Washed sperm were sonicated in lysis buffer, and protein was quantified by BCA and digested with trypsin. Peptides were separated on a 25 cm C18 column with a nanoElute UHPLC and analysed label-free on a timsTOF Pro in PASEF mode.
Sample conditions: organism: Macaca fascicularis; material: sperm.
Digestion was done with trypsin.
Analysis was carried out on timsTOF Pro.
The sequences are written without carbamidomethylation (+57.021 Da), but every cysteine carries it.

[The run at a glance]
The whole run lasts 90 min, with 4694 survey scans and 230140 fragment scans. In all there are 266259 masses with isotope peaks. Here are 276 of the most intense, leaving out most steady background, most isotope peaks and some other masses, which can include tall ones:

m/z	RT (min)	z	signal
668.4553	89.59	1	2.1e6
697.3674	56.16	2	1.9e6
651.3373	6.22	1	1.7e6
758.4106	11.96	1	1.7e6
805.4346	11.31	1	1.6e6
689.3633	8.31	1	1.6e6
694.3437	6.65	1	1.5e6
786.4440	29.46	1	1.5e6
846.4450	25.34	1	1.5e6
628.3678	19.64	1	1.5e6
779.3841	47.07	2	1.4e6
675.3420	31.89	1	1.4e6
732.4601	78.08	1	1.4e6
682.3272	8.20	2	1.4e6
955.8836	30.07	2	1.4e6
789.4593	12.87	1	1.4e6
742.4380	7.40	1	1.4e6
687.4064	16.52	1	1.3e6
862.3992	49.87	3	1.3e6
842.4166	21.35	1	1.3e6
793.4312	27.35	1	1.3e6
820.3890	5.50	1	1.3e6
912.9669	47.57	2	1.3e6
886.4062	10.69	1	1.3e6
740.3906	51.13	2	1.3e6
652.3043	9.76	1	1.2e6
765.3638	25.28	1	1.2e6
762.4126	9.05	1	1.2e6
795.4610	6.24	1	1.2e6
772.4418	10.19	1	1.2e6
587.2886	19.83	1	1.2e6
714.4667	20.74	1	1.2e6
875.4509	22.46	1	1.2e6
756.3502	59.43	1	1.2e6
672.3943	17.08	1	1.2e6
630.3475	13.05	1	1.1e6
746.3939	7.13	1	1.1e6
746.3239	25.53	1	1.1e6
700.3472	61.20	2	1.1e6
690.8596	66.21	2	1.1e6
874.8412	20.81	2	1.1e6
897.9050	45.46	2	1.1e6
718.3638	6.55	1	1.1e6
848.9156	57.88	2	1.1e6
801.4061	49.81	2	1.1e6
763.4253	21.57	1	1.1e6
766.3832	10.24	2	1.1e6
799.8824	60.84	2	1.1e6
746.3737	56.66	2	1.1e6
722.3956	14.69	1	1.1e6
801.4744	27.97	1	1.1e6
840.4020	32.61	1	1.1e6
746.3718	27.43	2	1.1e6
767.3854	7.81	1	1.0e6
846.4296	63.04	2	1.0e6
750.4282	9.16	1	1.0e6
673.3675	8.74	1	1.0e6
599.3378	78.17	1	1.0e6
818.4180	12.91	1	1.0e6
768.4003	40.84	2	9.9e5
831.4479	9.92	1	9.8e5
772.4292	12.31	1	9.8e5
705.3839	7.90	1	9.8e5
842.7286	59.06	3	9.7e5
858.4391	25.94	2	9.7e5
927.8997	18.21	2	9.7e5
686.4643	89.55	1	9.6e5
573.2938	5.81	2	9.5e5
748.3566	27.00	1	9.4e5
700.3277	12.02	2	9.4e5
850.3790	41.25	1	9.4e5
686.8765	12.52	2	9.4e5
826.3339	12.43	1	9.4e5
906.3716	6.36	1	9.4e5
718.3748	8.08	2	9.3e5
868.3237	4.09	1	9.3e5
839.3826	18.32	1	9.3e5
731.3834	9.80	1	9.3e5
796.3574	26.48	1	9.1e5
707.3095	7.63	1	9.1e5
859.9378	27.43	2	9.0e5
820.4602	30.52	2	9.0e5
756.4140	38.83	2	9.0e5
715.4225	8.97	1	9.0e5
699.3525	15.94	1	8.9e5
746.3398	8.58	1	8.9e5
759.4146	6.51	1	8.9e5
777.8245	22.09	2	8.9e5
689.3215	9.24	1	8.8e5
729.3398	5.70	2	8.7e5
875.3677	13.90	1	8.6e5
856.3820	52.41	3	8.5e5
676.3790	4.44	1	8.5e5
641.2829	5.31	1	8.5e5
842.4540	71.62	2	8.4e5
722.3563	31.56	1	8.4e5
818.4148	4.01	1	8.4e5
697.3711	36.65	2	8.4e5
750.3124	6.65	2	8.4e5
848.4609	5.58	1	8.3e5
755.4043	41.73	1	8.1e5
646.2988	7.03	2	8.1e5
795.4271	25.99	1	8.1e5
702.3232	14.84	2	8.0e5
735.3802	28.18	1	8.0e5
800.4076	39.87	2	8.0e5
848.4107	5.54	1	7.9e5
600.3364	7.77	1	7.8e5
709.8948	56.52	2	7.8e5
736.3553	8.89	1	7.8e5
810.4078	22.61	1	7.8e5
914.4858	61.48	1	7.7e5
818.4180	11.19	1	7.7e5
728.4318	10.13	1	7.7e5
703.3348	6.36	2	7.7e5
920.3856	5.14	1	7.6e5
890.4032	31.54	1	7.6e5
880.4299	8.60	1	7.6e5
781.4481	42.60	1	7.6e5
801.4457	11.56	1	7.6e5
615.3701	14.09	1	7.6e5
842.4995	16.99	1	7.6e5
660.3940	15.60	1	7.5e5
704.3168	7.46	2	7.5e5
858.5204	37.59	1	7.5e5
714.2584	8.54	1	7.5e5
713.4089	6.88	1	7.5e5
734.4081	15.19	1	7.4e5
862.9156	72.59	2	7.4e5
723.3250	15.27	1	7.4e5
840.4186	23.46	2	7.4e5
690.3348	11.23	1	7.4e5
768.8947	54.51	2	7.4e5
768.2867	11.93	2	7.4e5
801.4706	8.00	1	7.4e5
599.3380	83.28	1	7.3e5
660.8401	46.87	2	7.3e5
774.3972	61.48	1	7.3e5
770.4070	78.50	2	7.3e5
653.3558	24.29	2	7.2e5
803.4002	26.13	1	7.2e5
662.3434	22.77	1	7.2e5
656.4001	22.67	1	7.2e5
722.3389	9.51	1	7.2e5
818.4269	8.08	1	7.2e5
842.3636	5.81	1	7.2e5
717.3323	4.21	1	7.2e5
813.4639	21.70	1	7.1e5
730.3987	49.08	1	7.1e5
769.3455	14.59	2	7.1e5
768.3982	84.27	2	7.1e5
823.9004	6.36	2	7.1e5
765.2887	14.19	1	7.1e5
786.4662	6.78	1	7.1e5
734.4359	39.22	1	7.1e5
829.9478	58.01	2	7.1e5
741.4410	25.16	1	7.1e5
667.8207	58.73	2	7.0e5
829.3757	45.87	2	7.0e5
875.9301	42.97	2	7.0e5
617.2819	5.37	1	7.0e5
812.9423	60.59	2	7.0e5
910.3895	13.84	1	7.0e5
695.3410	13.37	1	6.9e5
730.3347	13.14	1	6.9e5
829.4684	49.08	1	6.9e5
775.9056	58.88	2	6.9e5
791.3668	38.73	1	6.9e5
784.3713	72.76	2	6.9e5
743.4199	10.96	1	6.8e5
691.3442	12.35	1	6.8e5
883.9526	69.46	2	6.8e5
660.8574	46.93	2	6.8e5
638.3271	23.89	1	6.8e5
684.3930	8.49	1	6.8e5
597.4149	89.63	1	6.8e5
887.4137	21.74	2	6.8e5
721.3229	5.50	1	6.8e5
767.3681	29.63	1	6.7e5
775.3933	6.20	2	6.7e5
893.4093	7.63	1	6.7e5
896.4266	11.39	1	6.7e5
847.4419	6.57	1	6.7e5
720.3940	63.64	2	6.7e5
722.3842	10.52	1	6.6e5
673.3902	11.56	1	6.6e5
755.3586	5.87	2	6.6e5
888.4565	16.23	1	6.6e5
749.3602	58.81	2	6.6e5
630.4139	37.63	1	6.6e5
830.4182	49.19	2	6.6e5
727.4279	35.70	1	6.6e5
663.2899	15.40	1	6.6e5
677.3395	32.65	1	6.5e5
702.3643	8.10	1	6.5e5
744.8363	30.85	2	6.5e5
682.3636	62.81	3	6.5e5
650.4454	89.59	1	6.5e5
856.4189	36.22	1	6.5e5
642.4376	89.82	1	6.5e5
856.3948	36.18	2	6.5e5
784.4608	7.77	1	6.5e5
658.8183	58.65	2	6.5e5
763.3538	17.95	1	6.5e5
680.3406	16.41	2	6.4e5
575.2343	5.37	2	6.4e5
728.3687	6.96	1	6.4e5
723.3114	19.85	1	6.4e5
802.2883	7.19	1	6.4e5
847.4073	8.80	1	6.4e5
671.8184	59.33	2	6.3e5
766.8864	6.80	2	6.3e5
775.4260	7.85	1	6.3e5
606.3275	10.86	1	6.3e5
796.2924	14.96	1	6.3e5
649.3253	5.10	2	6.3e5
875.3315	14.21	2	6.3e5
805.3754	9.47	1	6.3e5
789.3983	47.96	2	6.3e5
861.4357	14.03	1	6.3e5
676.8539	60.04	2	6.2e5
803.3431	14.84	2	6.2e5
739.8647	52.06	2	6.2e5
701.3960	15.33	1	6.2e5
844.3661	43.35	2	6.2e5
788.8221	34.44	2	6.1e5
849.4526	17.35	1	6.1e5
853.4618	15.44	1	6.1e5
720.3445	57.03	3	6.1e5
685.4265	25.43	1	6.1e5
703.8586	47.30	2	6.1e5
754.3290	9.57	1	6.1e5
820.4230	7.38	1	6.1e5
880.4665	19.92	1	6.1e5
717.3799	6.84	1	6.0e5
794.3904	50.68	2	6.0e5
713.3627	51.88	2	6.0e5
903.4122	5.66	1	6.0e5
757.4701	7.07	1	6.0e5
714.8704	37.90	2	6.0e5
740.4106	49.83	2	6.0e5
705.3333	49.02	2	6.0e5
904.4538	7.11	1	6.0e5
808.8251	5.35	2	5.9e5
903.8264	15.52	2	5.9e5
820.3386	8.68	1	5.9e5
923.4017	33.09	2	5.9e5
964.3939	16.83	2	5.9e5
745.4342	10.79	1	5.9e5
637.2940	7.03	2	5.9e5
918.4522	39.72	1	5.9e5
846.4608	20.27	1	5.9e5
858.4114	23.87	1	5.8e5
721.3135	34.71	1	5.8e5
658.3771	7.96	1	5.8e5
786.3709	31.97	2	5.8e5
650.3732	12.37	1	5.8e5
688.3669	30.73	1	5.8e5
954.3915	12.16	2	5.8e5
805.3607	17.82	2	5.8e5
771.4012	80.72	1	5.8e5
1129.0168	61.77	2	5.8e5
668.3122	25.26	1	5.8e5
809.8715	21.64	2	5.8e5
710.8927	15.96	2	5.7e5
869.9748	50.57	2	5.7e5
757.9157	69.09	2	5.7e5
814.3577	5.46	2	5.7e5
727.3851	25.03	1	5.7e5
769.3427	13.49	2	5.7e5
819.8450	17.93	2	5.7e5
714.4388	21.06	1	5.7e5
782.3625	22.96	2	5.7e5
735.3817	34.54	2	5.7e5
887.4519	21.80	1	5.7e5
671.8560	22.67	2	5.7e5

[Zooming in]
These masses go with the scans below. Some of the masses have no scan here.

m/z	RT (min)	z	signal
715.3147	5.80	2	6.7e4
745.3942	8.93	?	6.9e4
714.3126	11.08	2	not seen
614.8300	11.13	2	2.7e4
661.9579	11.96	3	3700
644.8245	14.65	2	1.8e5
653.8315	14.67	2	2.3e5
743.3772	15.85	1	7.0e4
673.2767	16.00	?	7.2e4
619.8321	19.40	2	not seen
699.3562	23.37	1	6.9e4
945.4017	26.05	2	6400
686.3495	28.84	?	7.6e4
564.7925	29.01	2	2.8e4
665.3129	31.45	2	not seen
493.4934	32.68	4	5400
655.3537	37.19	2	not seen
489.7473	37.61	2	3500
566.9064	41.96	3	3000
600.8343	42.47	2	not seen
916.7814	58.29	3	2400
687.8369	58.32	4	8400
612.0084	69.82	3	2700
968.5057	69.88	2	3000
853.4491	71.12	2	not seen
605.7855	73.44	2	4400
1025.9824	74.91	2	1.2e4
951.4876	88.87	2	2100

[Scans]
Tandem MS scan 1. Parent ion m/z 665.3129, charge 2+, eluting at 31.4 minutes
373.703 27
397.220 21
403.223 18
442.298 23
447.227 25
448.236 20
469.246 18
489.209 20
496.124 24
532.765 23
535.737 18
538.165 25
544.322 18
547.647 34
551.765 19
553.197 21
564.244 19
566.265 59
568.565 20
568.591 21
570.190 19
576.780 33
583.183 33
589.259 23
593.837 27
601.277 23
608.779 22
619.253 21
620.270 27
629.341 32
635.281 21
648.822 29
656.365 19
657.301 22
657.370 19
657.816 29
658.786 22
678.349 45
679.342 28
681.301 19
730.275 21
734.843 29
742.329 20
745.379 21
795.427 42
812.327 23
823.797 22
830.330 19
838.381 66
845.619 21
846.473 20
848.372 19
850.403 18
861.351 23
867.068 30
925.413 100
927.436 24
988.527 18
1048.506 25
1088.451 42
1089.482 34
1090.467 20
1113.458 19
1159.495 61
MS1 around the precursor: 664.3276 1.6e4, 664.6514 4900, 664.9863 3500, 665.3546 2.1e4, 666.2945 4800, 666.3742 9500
Candidates, best first:
1. AVAYSCLDFQR (confidence 60%)
Annotated peaks:
535.737,y8-H2O++
678.349,y5+
838.381,y6+
925.413,y7+

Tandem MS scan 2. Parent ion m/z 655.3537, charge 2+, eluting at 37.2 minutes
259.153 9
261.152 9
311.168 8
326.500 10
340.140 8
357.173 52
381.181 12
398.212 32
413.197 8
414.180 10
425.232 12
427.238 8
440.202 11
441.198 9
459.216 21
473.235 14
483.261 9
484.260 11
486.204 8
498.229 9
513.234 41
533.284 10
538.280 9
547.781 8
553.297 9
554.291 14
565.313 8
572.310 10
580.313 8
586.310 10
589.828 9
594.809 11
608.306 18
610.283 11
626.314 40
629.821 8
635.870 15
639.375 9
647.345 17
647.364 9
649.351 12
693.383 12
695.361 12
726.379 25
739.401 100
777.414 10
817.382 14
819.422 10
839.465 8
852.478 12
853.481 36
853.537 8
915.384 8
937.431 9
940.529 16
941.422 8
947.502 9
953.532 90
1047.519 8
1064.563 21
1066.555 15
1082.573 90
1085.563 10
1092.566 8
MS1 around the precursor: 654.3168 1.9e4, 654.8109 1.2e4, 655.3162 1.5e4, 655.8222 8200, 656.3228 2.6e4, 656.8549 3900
Candidates, best first:
1. NLETLLLDHNK (confidence 99%)
Annotated peaks:
261.152,y2+
357.173,b3+
381.181,y3-NH3+
398.212,y3+
441.198,b4-NH3+
513.234,y4+
553.297,b5-H2O+
608.306,y5-H2O+
626.314,y5+
739.401,y6+
852.478,y7+
953.532,y8+
1064.563,y9-H2O+
1082.573,y9+

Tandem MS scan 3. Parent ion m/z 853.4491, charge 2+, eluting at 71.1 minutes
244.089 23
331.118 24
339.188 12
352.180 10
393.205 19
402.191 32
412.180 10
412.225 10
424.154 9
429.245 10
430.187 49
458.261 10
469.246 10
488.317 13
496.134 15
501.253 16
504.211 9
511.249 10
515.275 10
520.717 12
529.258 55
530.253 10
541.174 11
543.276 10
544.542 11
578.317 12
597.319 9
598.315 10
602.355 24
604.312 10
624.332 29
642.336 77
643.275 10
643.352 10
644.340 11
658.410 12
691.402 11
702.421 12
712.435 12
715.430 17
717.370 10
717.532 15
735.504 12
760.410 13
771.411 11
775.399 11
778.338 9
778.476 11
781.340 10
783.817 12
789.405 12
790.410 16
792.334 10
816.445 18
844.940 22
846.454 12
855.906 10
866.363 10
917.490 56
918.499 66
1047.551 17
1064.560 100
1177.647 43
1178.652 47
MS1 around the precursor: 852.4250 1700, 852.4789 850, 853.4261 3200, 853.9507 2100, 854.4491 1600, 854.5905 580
Candidates, best first:
1. VSENVIFTDVNSILR (confidence 99%)
Annotated peaks:
244.089,int(EN)
402.191,a4+
412.180,b4-H2O+
430.187,b4+
488.317,y4+
511.249,b5-H2O+
529.258,b5+
602.355,y5+
624.332,b6-H2O+
642.336,b6+
760.410,y13++
789.405,b7+
816.445,y7+
844.940,prec-NH3++
917.490,y8+
1047.551,y9-NH3+
1064.560,y9+
1177.647,y10+
1178.652,y10+ iso1

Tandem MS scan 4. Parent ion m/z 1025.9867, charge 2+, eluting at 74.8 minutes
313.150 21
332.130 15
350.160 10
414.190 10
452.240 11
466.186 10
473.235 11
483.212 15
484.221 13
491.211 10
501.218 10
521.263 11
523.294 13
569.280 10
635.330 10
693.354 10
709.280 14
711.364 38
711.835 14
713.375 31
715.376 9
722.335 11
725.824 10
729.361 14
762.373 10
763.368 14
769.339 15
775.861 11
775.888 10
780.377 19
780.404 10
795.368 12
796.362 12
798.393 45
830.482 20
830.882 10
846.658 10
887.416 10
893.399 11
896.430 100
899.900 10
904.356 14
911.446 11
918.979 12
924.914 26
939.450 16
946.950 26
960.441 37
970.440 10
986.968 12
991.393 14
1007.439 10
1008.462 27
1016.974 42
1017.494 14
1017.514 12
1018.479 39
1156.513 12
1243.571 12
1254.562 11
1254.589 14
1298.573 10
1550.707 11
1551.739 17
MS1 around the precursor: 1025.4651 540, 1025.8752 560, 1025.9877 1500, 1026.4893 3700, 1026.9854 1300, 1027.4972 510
Candidates, best first:
1. ASTPGSPLSPTEYEHFFAL (confidence 99%)
Annotated peaks:
414.190,b5+
473.235,a6+
483.212,b6-H2O+
491.211,int(PTEY)
501.218,b6+
693.354,b8-H2O+
711.364,b8+
763.368,y6+
775.888,y13++
780.377,b9-H2O+
798.393,b9+
887.416,y16-H2O++
896.430,y16++
924.914,b17++
946.950,y17++
960.441,b18++
1016.974,prec-H2O++
1017.494,prec-NH3++
1156.513,y9+

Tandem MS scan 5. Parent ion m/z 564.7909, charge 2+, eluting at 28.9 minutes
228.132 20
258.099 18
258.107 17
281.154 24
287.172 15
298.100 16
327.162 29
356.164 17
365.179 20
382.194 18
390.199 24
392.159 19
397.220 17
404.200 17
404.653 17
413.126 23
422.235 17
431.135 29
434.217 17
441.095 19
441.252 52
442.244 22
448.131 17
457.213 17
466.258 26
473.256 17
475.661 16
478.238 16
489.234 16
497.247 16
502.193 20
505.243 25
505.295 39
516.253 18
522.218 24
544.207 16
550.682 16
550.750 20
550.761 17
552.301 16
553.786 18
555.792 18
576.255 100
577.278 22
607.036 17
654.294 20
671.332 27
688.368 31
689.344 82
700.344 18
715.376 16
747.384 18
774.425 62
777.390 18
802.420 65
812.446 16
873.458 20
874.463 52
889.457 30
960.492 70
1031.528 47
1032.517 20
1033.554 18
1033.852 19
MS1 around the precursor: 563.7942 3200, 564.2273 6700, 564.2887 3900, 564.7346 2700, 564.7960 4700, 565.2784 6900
Candidates, best first:
1. PASALLGEENK (confidence 99%)
Annotated peaks:
228.132,a3+
327.162,b4+
390.199,y3+
422.235,b5-H2O+
555.792,prec-H2O++
576.255,y5+
671.332,y6-H2O+
689.344,y6+
802.420,y7+
873.458,y8+
960.492,y9+
1031.528,y10+

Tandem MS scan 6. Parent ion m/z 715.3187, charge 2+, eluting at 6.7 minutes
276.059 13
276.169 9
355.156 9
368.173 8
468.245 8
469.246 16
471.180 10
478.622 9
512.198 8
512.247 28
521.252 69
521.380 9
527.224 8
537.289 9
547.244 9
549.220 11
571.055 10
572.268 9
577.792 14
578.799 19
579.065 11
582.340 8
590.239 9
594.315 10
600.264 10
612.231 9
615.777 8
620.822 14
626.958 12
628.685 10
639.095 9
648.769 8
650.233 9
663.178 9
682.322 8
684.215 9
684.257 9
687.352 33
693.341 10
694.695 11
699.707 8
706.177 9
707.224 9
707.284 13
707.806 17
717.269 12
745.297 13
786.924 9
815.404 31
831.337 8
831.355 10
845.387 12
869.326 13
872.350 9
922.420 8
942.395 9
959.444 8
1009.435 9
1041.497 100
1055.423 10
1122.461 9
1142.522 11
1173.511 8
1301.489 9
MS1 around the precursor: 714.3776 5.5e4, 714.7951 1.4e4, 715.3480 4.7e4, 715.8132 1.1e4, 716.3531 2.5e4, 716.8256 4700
Candidates, best first:
1. DCLPEQQQQQR (confidence 90%)
Annotated peaks:
276.059,b2+
355.156,int(PEQ)
468.245,int(LPEQ)
512.247,y8-H2O++
521.252,y8++
577.792,y9++
687.352,y5+
815.404,y6+
1041.497,y8+

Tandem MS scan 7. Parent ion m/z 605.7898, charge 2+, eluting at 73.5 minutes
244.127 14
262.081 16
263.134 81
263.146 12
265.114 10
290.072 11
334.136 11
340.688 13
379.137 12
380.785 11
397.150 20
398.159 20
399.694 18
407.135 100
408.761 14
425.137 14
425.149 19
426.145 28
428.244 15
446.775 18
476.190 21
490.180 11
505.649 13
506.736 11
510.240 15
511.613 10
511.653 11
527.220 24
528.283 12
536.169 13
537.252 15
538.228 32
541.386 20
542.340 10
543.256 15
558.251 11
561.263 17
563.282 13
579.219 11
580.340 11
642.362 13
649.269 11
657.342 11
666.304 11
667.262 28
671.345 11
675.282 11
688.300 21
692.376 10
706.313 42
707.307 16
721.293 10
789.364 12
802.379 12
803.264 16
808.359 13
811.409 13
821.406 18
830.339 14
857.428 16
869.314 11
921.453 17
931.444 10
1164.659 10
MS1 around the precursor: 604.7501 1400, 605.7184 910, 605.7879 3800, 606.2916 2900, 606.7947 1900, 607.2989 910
Candidates, best first:
1. CTYLPALEPF (confidence 99%)
Annotated peaks:
262.081,b2+
263.134,y2+
397.150,a3+
407.135,b3-H2O+
425.149,b3+
538.228,b4+
688.300,b6-H2O+
706.313,b6+

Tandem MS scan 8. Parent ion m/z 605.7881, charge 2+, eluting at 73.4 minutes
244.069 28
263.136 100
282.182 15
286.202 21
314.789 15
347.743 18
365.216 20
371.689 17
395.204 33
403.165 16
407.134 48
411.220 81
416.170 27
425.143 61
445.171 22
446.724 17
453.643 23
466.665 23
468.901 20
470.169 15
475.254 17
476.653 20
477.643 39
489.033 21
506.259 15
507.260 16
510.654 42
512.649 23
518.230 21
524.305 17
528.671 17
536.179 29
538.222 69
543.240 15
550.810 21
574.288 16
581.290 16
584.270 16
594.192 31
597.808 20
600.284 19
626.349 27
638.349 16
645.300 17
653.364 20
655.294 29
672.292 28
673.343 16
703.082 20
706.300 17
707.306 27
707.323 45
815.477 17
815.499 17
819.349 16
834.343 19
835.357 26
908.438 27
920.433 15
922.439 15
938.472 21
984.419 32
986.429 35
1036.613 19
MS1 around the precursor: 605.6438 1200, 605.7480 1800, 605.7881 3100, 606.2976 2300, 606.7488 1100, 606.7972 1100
The same neutral mass and time as scan 7, whose b3+, b4+, b6+ and y2+ are here too. So this is probably the same peptide, though this scan can't settle it alone.
Candidates, best first: not identified

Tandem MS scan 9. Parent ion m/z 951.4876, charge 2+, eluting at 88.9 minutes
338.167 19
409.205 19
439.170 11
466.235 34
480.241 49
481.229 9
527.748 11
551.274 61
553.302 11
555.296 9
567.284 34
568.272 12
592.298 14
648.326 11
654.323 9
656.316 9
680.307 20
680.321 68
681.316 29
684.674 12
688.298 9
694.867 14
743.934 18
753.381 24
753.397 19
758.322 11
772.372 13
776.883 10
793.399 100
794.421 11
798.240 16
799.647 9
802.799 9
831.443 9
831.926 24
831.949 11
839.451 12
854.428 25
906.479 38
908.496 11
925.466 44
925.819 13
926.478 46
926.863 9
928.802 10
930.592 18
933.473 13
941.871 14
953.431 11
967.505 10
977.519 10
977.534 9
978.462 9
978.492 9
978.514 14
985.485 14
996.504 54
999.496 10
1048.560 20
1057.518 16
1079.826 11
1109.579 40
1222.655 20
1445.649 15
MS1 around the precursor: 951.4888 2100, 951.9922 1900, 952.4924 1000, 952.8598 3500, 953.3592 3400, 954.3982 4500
Candidates, best first: unidentified

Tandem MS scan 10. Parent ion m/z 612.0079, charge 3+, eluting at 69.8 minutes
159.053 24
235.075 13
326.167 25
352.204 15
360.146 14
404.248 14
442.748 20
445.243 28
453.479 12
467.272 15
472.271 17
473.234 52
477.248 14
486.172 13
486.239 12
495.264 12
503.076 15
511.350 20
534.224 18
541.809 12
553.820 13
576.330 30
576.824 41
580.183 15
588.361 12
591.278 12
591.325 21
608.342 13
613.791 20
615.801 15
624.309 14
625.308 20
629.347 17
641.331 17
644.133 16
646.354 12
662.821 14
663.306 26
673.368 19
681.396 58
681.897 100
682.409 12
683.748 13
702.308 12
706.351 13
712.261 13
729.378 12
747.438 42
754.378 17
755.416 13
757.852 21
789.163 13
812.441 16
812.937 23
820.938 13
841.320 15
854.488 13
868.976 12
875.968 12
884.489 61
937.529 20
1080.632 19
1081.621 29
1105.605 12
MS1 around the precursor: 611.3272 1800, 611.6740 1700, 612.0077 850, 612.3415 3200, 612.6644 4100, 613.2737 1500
Candidates, best first:
1. PIDFPIAPVHAVSMVLK (confidence 99%)
Annotated peaks:
326.167,b3+
442.748,y8++
445.243,a4+
473.234,b4+
576.330,y11++
629.347,b12++
681.396,y13++
729.378,b14-H2O++
747.438,y7+
812.441,y15++
812.937,y15++ iso1
868.976,y16++
884.489,y8+
1080.632,y10+

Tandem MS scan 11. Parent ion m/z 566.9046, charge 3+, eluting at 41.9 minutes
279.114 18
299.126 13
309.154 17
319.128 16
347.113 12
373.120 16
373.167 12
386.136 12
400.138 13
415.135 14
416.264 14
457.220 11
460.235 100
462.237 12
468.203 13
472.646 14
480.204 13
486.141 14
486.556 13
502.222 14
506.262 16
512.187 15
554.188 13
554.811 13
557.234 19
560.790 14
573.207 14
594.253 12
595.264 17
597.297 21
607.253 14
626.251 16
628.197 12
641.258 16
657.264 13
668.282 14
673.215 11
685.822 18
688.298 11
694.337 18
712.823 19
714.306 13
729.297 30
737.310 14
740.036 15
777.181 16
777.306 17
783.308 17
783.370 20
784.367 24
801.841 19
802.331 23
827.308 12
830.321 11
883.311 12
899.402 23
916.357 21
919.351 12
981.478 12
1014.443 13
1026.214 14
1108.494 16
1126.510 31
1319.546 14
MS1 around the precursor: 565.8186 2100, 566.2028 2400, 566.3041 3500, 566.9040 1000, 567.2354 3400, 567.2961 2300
Candidates, best first:
1. PEWCLDDWHPSEK (confidence 55%)
Annotated peaks:
460.235,y4+
573.207,b4+
597.297,y5+
668.282,b5-H2O+
783.308,b6-H2O+
783.370,y6+
916.357,b7+
1108.494,y9-H2O+
1126.510,y9+

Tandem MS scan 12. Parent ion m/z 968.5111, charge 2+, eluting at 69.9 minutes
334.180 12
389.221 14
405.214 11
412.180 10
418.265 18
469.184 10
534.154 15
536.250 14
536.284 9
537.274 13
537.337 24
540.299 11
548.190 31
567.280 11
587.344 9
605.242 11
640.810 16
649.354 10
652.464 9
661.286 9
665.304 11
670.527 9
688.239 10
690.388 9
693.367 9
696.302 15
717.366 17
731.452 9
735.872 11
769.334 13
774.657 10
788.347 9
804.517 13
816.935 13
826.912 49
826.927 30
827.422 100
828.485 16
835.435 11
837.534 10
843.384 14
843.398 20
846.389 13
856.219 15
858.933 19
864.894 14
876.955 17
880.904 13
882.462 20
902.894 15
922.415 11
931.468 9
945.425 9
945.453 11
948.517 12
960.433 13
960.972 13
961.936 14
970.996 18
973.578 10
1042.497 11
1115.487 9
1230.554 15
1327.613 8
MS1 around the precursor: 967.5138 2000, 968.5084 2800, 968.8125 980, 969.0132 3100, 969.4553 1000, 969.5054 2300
Candidates, best first:
1. LAVPGVYFTCPLTGATLR (confidence 70%)
Annotated peaks:
536.284,y10-H2O++
537.337,b6+
731.452,y7+
826.927,y15++
828.485,y8+
948.517,b9+

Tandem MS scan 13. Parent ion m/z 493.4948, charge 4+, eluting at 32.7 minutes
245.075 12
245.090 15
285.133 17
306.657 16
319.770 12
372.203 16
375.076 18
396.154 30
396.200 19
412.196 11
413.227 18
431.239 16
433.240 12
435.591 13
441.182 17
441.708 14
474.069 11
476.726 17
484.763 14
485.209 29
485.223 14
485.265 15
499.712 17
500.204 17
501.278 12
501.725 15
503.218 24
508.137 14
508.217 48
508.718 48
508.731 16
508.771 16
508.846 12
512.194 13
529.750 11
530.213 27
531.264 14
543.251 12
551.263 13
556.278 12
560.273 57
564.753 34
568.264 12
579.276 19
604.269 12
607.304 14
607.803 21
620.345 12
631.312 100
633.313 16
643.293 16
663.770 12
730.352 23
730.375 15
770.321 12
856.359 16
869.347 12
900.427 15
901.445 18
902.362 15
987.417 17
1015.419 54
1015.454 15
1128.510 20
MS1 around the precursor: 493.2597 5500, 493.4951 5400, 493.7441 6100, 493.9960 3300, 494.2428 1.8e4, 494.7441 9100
Candidates, best first:
1. [+42.0106]-ADEKDREEIIVAEFHK (confidence 90%)
Annotated peaks:
413.227,y7-H2O++
431.239,y3+
485.209,int(AEFH)
499.712,b8-NH3++
508.217,b8++
508.718,b8++ iso1
530.213,int(DREE)
543.251,y4-NH3+
560.273,y4+
564.753,b9++
631.312,y5+
730.375,y6+
869.347,b7-NH3+
1015.419,b8+
1128.510,b9+

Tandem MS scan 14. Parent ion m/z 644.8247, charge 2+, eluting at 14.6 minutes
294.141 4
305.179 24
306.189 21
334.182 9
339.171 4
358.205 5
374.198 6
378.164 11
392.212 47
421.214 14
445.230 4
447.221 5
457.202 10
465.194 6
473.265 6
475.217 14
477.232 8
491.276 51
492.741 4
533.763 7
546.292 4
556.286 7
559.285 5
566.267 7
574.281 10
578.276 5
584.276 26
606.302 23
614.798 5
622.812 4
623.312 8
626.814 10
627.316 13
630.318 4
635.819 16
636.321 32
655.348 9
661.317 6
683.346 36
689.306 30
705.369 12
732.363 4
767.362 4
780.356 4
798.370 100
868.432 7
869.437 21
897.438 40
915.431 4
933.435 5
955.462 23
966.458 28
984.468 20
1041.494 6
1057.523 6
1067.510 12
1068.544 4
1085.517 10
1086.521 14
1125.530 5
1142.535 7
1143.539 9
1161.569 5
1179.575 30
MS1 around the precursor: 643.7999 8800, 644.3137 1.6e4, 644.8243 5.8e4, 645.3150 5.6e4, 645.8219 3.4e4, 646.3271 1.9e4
Candidates, best first:
1. HT[-18.0106]LSYVDVSTGK (confidence 90%)
Annotated peaks:
305.179,y3+
306.189,a3+
334.182,b3+
374.198,y4-H2O+
378.164,int(YVD)
392.212,y4+
421.214,b4+
447.221,int(T[-18.0106]LSY)
465.194,int(SYVD)
473.265,y5-H2O+
477.232,int(YVDV)
491.276,y5+
492.741,b9++
556.286,a5+
566.267,b5-H2O+
584.276,b5+
606.302,y6+
635.819,prec-H2O++
655.348,a6+
683.346,b6+
705.369,y7+
780.356,b7-H2O+
798.370,b7+
868.432,y8+
869.437,a8+
897.438,b8+
955.462,y9+
966.458,b9-H2O+
984.468,b9+
1057.523,a10+
1067.510,b10-H2O+
1068.544,y10+
1085.517,b10+
1142.535,b11+
1143.539,b11+ iso1

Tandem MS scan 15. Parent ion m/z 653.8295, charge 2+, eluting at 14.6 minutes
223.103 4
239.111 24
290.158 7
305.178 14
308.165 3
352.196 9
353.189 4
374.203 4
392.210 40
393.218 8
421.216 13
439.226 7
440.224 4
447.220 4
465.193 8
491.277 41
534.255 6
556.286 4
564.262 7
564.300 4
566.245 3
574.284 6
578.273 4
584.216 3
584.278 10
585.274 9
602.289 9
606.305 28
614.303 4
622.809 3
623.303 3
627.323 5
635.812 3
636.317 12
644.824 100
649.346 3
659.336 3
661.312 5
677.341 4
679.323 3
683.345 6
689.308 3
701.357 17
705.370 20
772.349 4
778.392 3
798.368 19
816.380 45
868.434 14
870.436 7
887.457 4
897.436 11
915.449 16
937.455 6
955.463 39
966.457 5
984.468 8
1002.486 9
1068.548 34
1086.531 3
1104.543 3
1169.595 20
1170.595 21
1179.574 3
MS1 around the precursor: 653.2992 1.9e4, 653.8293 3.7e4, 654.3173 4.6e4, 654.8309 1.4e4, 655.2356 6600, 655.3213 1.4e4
Relative to scan 14, this peptide measures about 18.01 Da heavier. Recurring here: that scan's y3+, y4+, y5+, y6+, y7+, y8+, y9+ and y10+. Shifted by that mass: that scan's b3+ to 352.196, b4+ to 439.226, b5+ to 602.289, b6+ to 701.357, b7+ to 816.380.
Candidates, best first:
1. HTLSYVDVSTGK (confidence 99%)
Annotated peaks:
239.111,b2+
305.178,y3+
352.196,b3+
353.189,y7++
374.203,y4-H2O+
392.210,y4+
421.216,b4-H2O+
439.226,b4+
465.193,int(SYVD)
491.277,y5+
584.278,b5-H2O+
602.289,b5+
606.305,y6+
644.824,prec-H2O++
683.345,b6-H2O+
701.357,b6+
705.370,y7+
798.368,b7-H2O+
816.380,b7+
868.434,y8+
887.457,a8+
897.436,b8-H2O+
915.449,b8+
937.455,y9-H2O+
955.463,y9+
984.468,b9-H2O+
1002.486,b9+
1068.548,y10+
1169.595,y11+
1170.595,y11+ iso1

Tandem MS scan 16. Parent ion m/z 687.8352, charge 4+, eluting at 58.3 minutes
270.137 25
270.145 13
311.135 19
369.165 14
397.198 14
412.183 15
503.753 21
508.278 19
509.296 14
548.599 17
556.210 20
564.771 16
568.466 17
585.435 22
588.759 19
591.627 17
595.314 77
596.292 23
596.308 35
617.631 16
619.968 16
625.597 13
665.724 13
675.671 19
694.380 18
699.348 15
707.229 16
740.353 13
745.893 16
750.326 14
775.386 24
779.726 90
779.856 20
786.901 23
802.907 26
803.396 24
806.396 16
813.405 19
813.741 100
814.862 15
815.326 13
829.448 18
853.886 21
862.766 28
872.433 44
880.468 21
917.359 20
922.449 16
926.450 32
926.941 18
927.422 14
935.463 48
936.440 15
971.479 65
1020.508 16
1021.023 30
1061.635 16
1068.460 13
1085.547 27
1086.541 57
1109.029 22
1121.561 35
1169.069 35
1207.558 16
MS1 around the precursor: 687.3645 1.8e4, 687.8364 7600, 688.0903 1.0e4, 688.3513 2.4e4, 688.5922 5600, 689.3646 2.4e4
Candidates, best first:
1. YFTPAEVAQHNRPEDLWVSYLGR (confidence 90%)
Annotated peaks:
311.135,b2+
412.183,b3+
508.278,y4+
595.314,y5+
694.380,y6+
740.353,int(PEDLWV)
745.893,y12++
779.726,y20+++
802.907,y13++
813.405,y21+++
880.468,y7+
926.450,b16-NH3++
926.941,y15-NH3++
935.463,y15++
1020.508,y17++
1169.069,y20++

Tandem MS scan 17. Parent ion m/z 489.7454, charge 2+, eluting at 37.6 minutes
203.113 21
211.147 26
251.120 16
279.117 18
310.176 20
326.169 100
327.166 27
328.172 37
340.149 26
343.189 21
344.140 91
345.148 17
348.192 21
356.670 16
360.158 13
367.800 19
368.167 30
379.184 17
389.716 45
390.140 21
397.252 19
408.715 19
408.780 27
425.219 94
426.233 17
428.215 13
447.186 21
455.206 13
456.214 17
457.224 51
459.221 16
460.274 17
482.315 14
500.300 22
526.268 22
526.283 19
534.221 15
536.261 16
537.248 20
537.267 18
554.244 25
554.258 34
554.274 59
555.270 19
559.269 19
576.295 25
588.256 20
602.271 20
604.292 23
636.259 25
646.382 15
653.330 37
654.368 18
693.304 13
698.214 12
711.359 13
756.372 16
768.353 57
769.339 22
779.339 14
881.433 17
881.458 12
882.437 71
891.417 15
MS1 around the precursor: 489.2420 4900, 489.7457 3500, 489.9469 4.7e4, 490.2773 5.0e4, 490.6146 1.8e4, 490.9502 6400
Candidates, best first:
1. PLDVEFMK (confidence 98%)
Annotated peaks:
211.147,b2+
326.169,b3+
327.166,y5++
344.140,int(DVE)
425.219,y3+
457.224,int(LDVE)
526.283,a5+
536.261,b5-H2O+
554.258,y4+
554.274,b5+
653.330,y5+
768.353,y6+
881.433,y7+

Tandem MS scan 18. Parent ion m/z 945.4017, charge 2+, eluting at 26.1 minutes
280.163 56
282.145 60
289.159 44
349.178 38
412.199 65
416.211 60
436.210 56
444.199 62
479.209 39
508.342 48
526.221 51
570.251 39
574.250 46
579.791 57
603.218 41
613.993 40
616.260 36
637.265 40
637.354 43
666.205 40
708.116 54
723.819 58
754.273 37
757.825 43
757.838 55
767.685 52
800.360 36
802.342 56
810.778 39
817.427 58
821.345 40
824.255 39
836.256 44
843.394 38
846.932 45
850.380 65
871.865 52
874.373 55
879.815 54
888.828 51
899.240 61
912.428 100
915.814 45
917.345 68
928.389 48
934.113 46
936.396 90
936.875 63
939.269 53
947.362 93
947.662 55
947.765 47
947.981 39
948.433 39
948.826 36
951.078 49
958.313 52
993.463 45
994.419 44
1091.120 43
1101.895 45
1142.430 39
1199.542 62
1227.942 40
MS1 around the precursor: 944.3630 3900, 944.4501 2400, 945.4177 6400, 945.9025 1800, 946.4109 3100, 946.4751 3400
Candidates, best first:
1. GSGELSCSAEIYEASSSR (confidence 90%)
Annotated peaks:
349.178,y3+
416.211,a5+
436.210,y4+
444.199,b5+
912.428,y8+
936.396,prec-H2O++
936.875,prec-NH3++
1199.542,y11+

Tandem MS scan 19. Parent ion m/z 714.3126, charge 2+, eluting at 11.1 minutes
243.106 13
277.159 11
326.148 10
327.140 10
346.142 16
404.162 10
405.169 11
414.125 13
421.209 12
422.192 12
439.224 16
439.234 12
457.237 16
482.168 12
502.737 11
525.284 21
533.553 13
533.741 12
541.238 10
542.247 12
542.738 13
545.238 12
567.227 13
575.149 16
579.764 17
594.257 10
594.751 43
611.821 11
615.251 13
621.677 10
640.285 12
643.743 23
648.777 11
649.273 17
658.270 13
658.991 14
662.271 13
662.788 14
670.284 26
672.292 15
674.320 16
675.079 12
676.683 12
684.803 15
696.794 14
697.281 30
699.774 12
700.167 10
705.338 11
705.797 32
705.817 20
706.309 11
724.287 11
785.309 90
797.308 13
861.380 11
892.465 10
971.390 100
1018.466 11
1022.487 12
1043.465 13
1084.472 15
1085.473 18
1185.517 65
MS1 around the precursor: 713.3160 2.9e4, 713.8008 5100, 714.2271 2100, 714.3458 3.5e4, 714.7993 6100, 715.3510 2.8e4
Candidates, best first:
1. NQTIWDEHDNR (confidence 99%)
Annotated peaks:
243.106,b2+
439.224,b4-H2O+
457.237,b4+
541.238,y4+
542.738,y8++
648.777,y10-NH3++
649.273,y10-NH3++ iso1
670.284,y5+
705.797,prec-NH3++
785.309,y6+
971.390,y7+
1084.472,y8+
1085.473,y8+ iso1
1185.517,y9+

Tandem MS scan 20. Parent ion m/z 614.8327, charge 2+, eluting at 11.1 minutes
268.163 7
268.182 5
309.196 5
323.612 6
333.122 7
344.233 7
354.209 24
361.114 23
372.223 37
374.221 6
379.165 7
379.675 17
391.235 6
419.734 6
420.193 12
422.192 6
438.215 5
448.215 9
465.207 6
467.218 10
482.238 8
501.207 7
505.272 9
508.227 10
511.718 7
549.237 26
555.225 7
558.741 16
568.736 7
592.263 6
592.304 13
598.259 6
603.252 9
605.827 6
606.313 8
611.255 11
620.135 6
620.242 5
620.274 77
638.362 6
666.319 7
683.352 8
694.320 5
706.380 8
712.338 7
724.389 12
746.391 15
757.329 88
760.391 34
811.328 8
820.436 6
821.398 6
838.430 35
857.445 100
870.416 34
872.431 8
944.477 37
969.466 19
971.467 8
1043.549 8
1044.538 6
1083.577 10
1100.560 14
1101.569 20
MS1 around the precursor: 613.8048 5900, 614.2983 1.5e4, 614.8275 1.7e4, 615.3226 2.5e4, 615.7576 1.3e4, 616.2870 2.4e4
Candidates, best first:
1. KGVSPPASNMLK (confidence 99%)
Annotated peaks:
268.163,b3-NH3+
354.209,b4-H2O+
372.223,b4+
391.235,y3+
467.218,int(PPASN)
501.207,int(PASNM)
505.272,y4+
592.304,y5+
598.259,int(PPASNM)
605.827,prec-H2O++
606.313,prec-NH3++
706.380,b8-H2O+
724.389,b8+
760.391,y7+
821.398,b9-NH3+
838.430,b9+
857.445,y8+
944.477,y9+
969.466,b10+
1043.549,y10+
1100.560,y11+

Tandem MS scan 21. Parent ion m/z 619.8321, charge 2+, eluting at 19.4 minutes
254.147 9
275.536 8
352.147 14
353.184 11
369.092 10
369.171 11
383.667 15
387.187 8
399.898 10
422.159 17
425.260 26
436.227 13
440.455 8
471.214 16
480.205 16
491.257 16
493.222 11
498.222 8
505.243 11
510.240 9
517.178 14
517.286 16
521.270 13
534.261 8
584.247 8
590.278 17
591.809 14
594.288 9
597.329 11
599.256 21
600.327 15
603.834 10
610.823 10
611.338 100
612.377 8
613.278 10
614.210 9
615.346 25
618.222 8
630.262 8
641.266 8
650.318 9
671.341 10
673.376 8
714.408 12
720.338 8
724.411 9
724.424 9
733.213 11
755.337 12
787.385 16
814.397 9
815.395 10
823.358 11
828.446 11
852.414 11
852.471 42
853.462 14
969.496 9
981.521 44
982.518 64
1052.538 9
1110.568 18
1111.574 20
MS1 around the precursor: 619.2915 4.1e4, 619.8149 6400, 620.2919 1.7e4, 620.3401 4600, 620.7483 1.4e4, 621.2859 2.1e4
Candidates, best first:
1. KEEQIWHIR (confidence 99%)
Annotated peaks:
369.171,b3-H2O+
387.187,b3+
425.260,y3+
491.257,y7++
498.222,b4-NH3+
610.823,prec-H2O++
611.338,y4+
724.424,y5+
814.397,b6+
852.471,y6+
981.521,y7+
1110.568,y8+
1111.574,y8+ iso1

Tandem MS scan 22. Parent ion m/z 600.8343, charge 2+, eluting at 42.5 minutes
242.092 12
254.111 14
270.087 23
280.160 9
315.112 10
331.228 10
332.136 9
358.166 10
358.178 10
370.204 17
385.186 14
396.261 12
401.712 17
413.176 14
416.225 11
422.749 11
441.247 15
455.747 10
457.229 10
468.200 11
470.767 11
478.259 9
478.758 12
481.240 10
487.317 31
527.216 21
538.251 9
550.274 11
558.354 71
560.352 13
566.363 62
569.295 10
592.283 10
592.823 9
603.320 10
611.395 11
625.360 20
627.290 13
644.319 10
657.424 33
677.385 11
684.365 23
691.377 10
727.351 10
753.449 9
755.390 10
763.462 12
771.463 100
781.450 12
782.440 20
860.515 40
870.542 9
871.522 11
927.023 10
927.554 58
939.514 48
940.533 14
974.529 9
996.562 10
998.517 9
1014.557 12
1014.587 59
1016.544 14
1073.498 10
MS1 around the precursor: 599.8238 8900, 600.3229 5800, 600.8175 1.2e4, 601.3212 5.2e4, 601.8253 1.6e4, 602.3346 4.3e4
Candidates, best first:
1. WSGVNVAGVALK (confidence 99%)
Annotated peaks:
331.228,y3+
358.166,int(SGVN)
370.204,int(GVNV)
487.317,y5+
527.216,b5-NH3+
558.354,y6+
657.424,y7+
771.463,y8+
870.542,y9+
927.554,y10+
996.562,y11-H2O+
1014.587,y11+

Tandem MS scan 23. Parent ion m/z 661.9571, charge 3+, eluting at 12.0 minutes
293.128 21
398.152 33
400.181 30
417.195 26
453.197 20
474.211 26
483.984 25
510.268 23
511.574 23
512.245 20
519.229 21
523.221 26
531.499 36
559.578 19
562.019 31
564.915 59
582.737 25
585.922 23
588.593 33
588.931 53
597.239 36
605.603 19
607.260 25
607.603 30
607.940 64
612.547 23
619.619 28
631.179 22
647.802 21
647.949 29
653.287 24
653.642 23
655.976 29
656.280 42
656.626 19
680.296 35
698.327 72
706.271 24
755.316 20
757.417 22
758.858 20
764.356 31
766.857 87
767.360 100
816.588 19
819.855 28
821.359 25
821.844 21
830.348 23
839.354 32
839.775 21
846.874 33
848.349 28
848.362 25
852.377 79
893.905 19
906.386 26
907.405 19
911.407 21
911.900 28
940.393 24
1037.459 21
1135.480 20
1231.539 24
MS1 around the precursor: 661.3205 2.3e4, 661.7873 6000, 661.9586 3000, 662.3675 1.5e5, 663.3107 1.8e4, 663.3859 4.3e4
Candidates, best first:
1. YGACHTTRPPYFGEGDR (confidence 90%)
Annotated peaks:
474.211,b8++
519.229,y9++
564.915,y14+++
588.593,y15+++
588.931,y15+++ iso1
607.603,y16+++
607.940,y16+++ iso1
647.802,y11++
656.280,prec-NH3+++
680.296,y6+
698.327,y12++
766.857,y13++
767.360,y13++ iso1
839.354,b15-NH3++
846.874,y14++
940.393,y8+
1037.459,y9+

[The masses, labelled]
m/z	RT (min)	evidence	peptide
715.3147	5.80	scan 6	DCLPEQQQQQR
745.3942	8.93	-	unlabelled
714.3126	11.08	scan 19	NQTIWDEHDNR
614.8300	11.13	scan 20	KGVSPPASNMLK
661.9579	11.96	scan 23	YGACHTTRPPYFGEGDR
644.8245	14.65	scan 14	HT[-18.0106]LSYVDVSTGK
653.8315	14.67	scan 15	HTLSYVDVSTGK
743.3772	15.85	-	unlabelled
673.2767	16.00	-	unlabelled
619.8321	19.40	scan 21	KEEQIWHIR
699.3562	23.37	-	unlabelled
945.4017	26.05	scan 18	GSGELSCSAEIYEASSSR
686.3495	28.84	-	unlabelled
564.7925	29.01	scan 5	PASALLGEENK
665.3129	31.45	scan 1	AVAYSCLDFQR (uncertain)
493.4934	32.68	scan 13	[+42.0106]-ADEKDREEIIVAEFHK
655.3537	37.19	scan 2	NLETLLLDHNK
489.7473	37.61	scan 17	PLDVEFMK
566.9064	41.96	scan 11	PEWCLDDWHPSEK (uncertain)
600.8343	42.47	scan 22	WSGVNVAGVALK
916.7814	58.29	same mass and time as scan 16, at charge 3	YFTPAEVAQHNRPEDLWVSYLGR
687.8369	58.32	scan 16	YFTPAEVAQHNRPEDLWVSYLGR
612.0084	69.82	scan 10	PIDFPIAPVHAVSMVLK
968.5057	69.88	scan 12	LAVPGVYFTCPLTGATLR (uncertain)
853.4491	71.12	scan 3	VSENVIFTDVNSILR
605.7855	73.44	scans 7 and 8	CTYLPALEPF
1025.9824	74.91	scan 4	ASTPGSPLSPTEYEHFFAL
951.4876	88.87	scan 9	unlabelled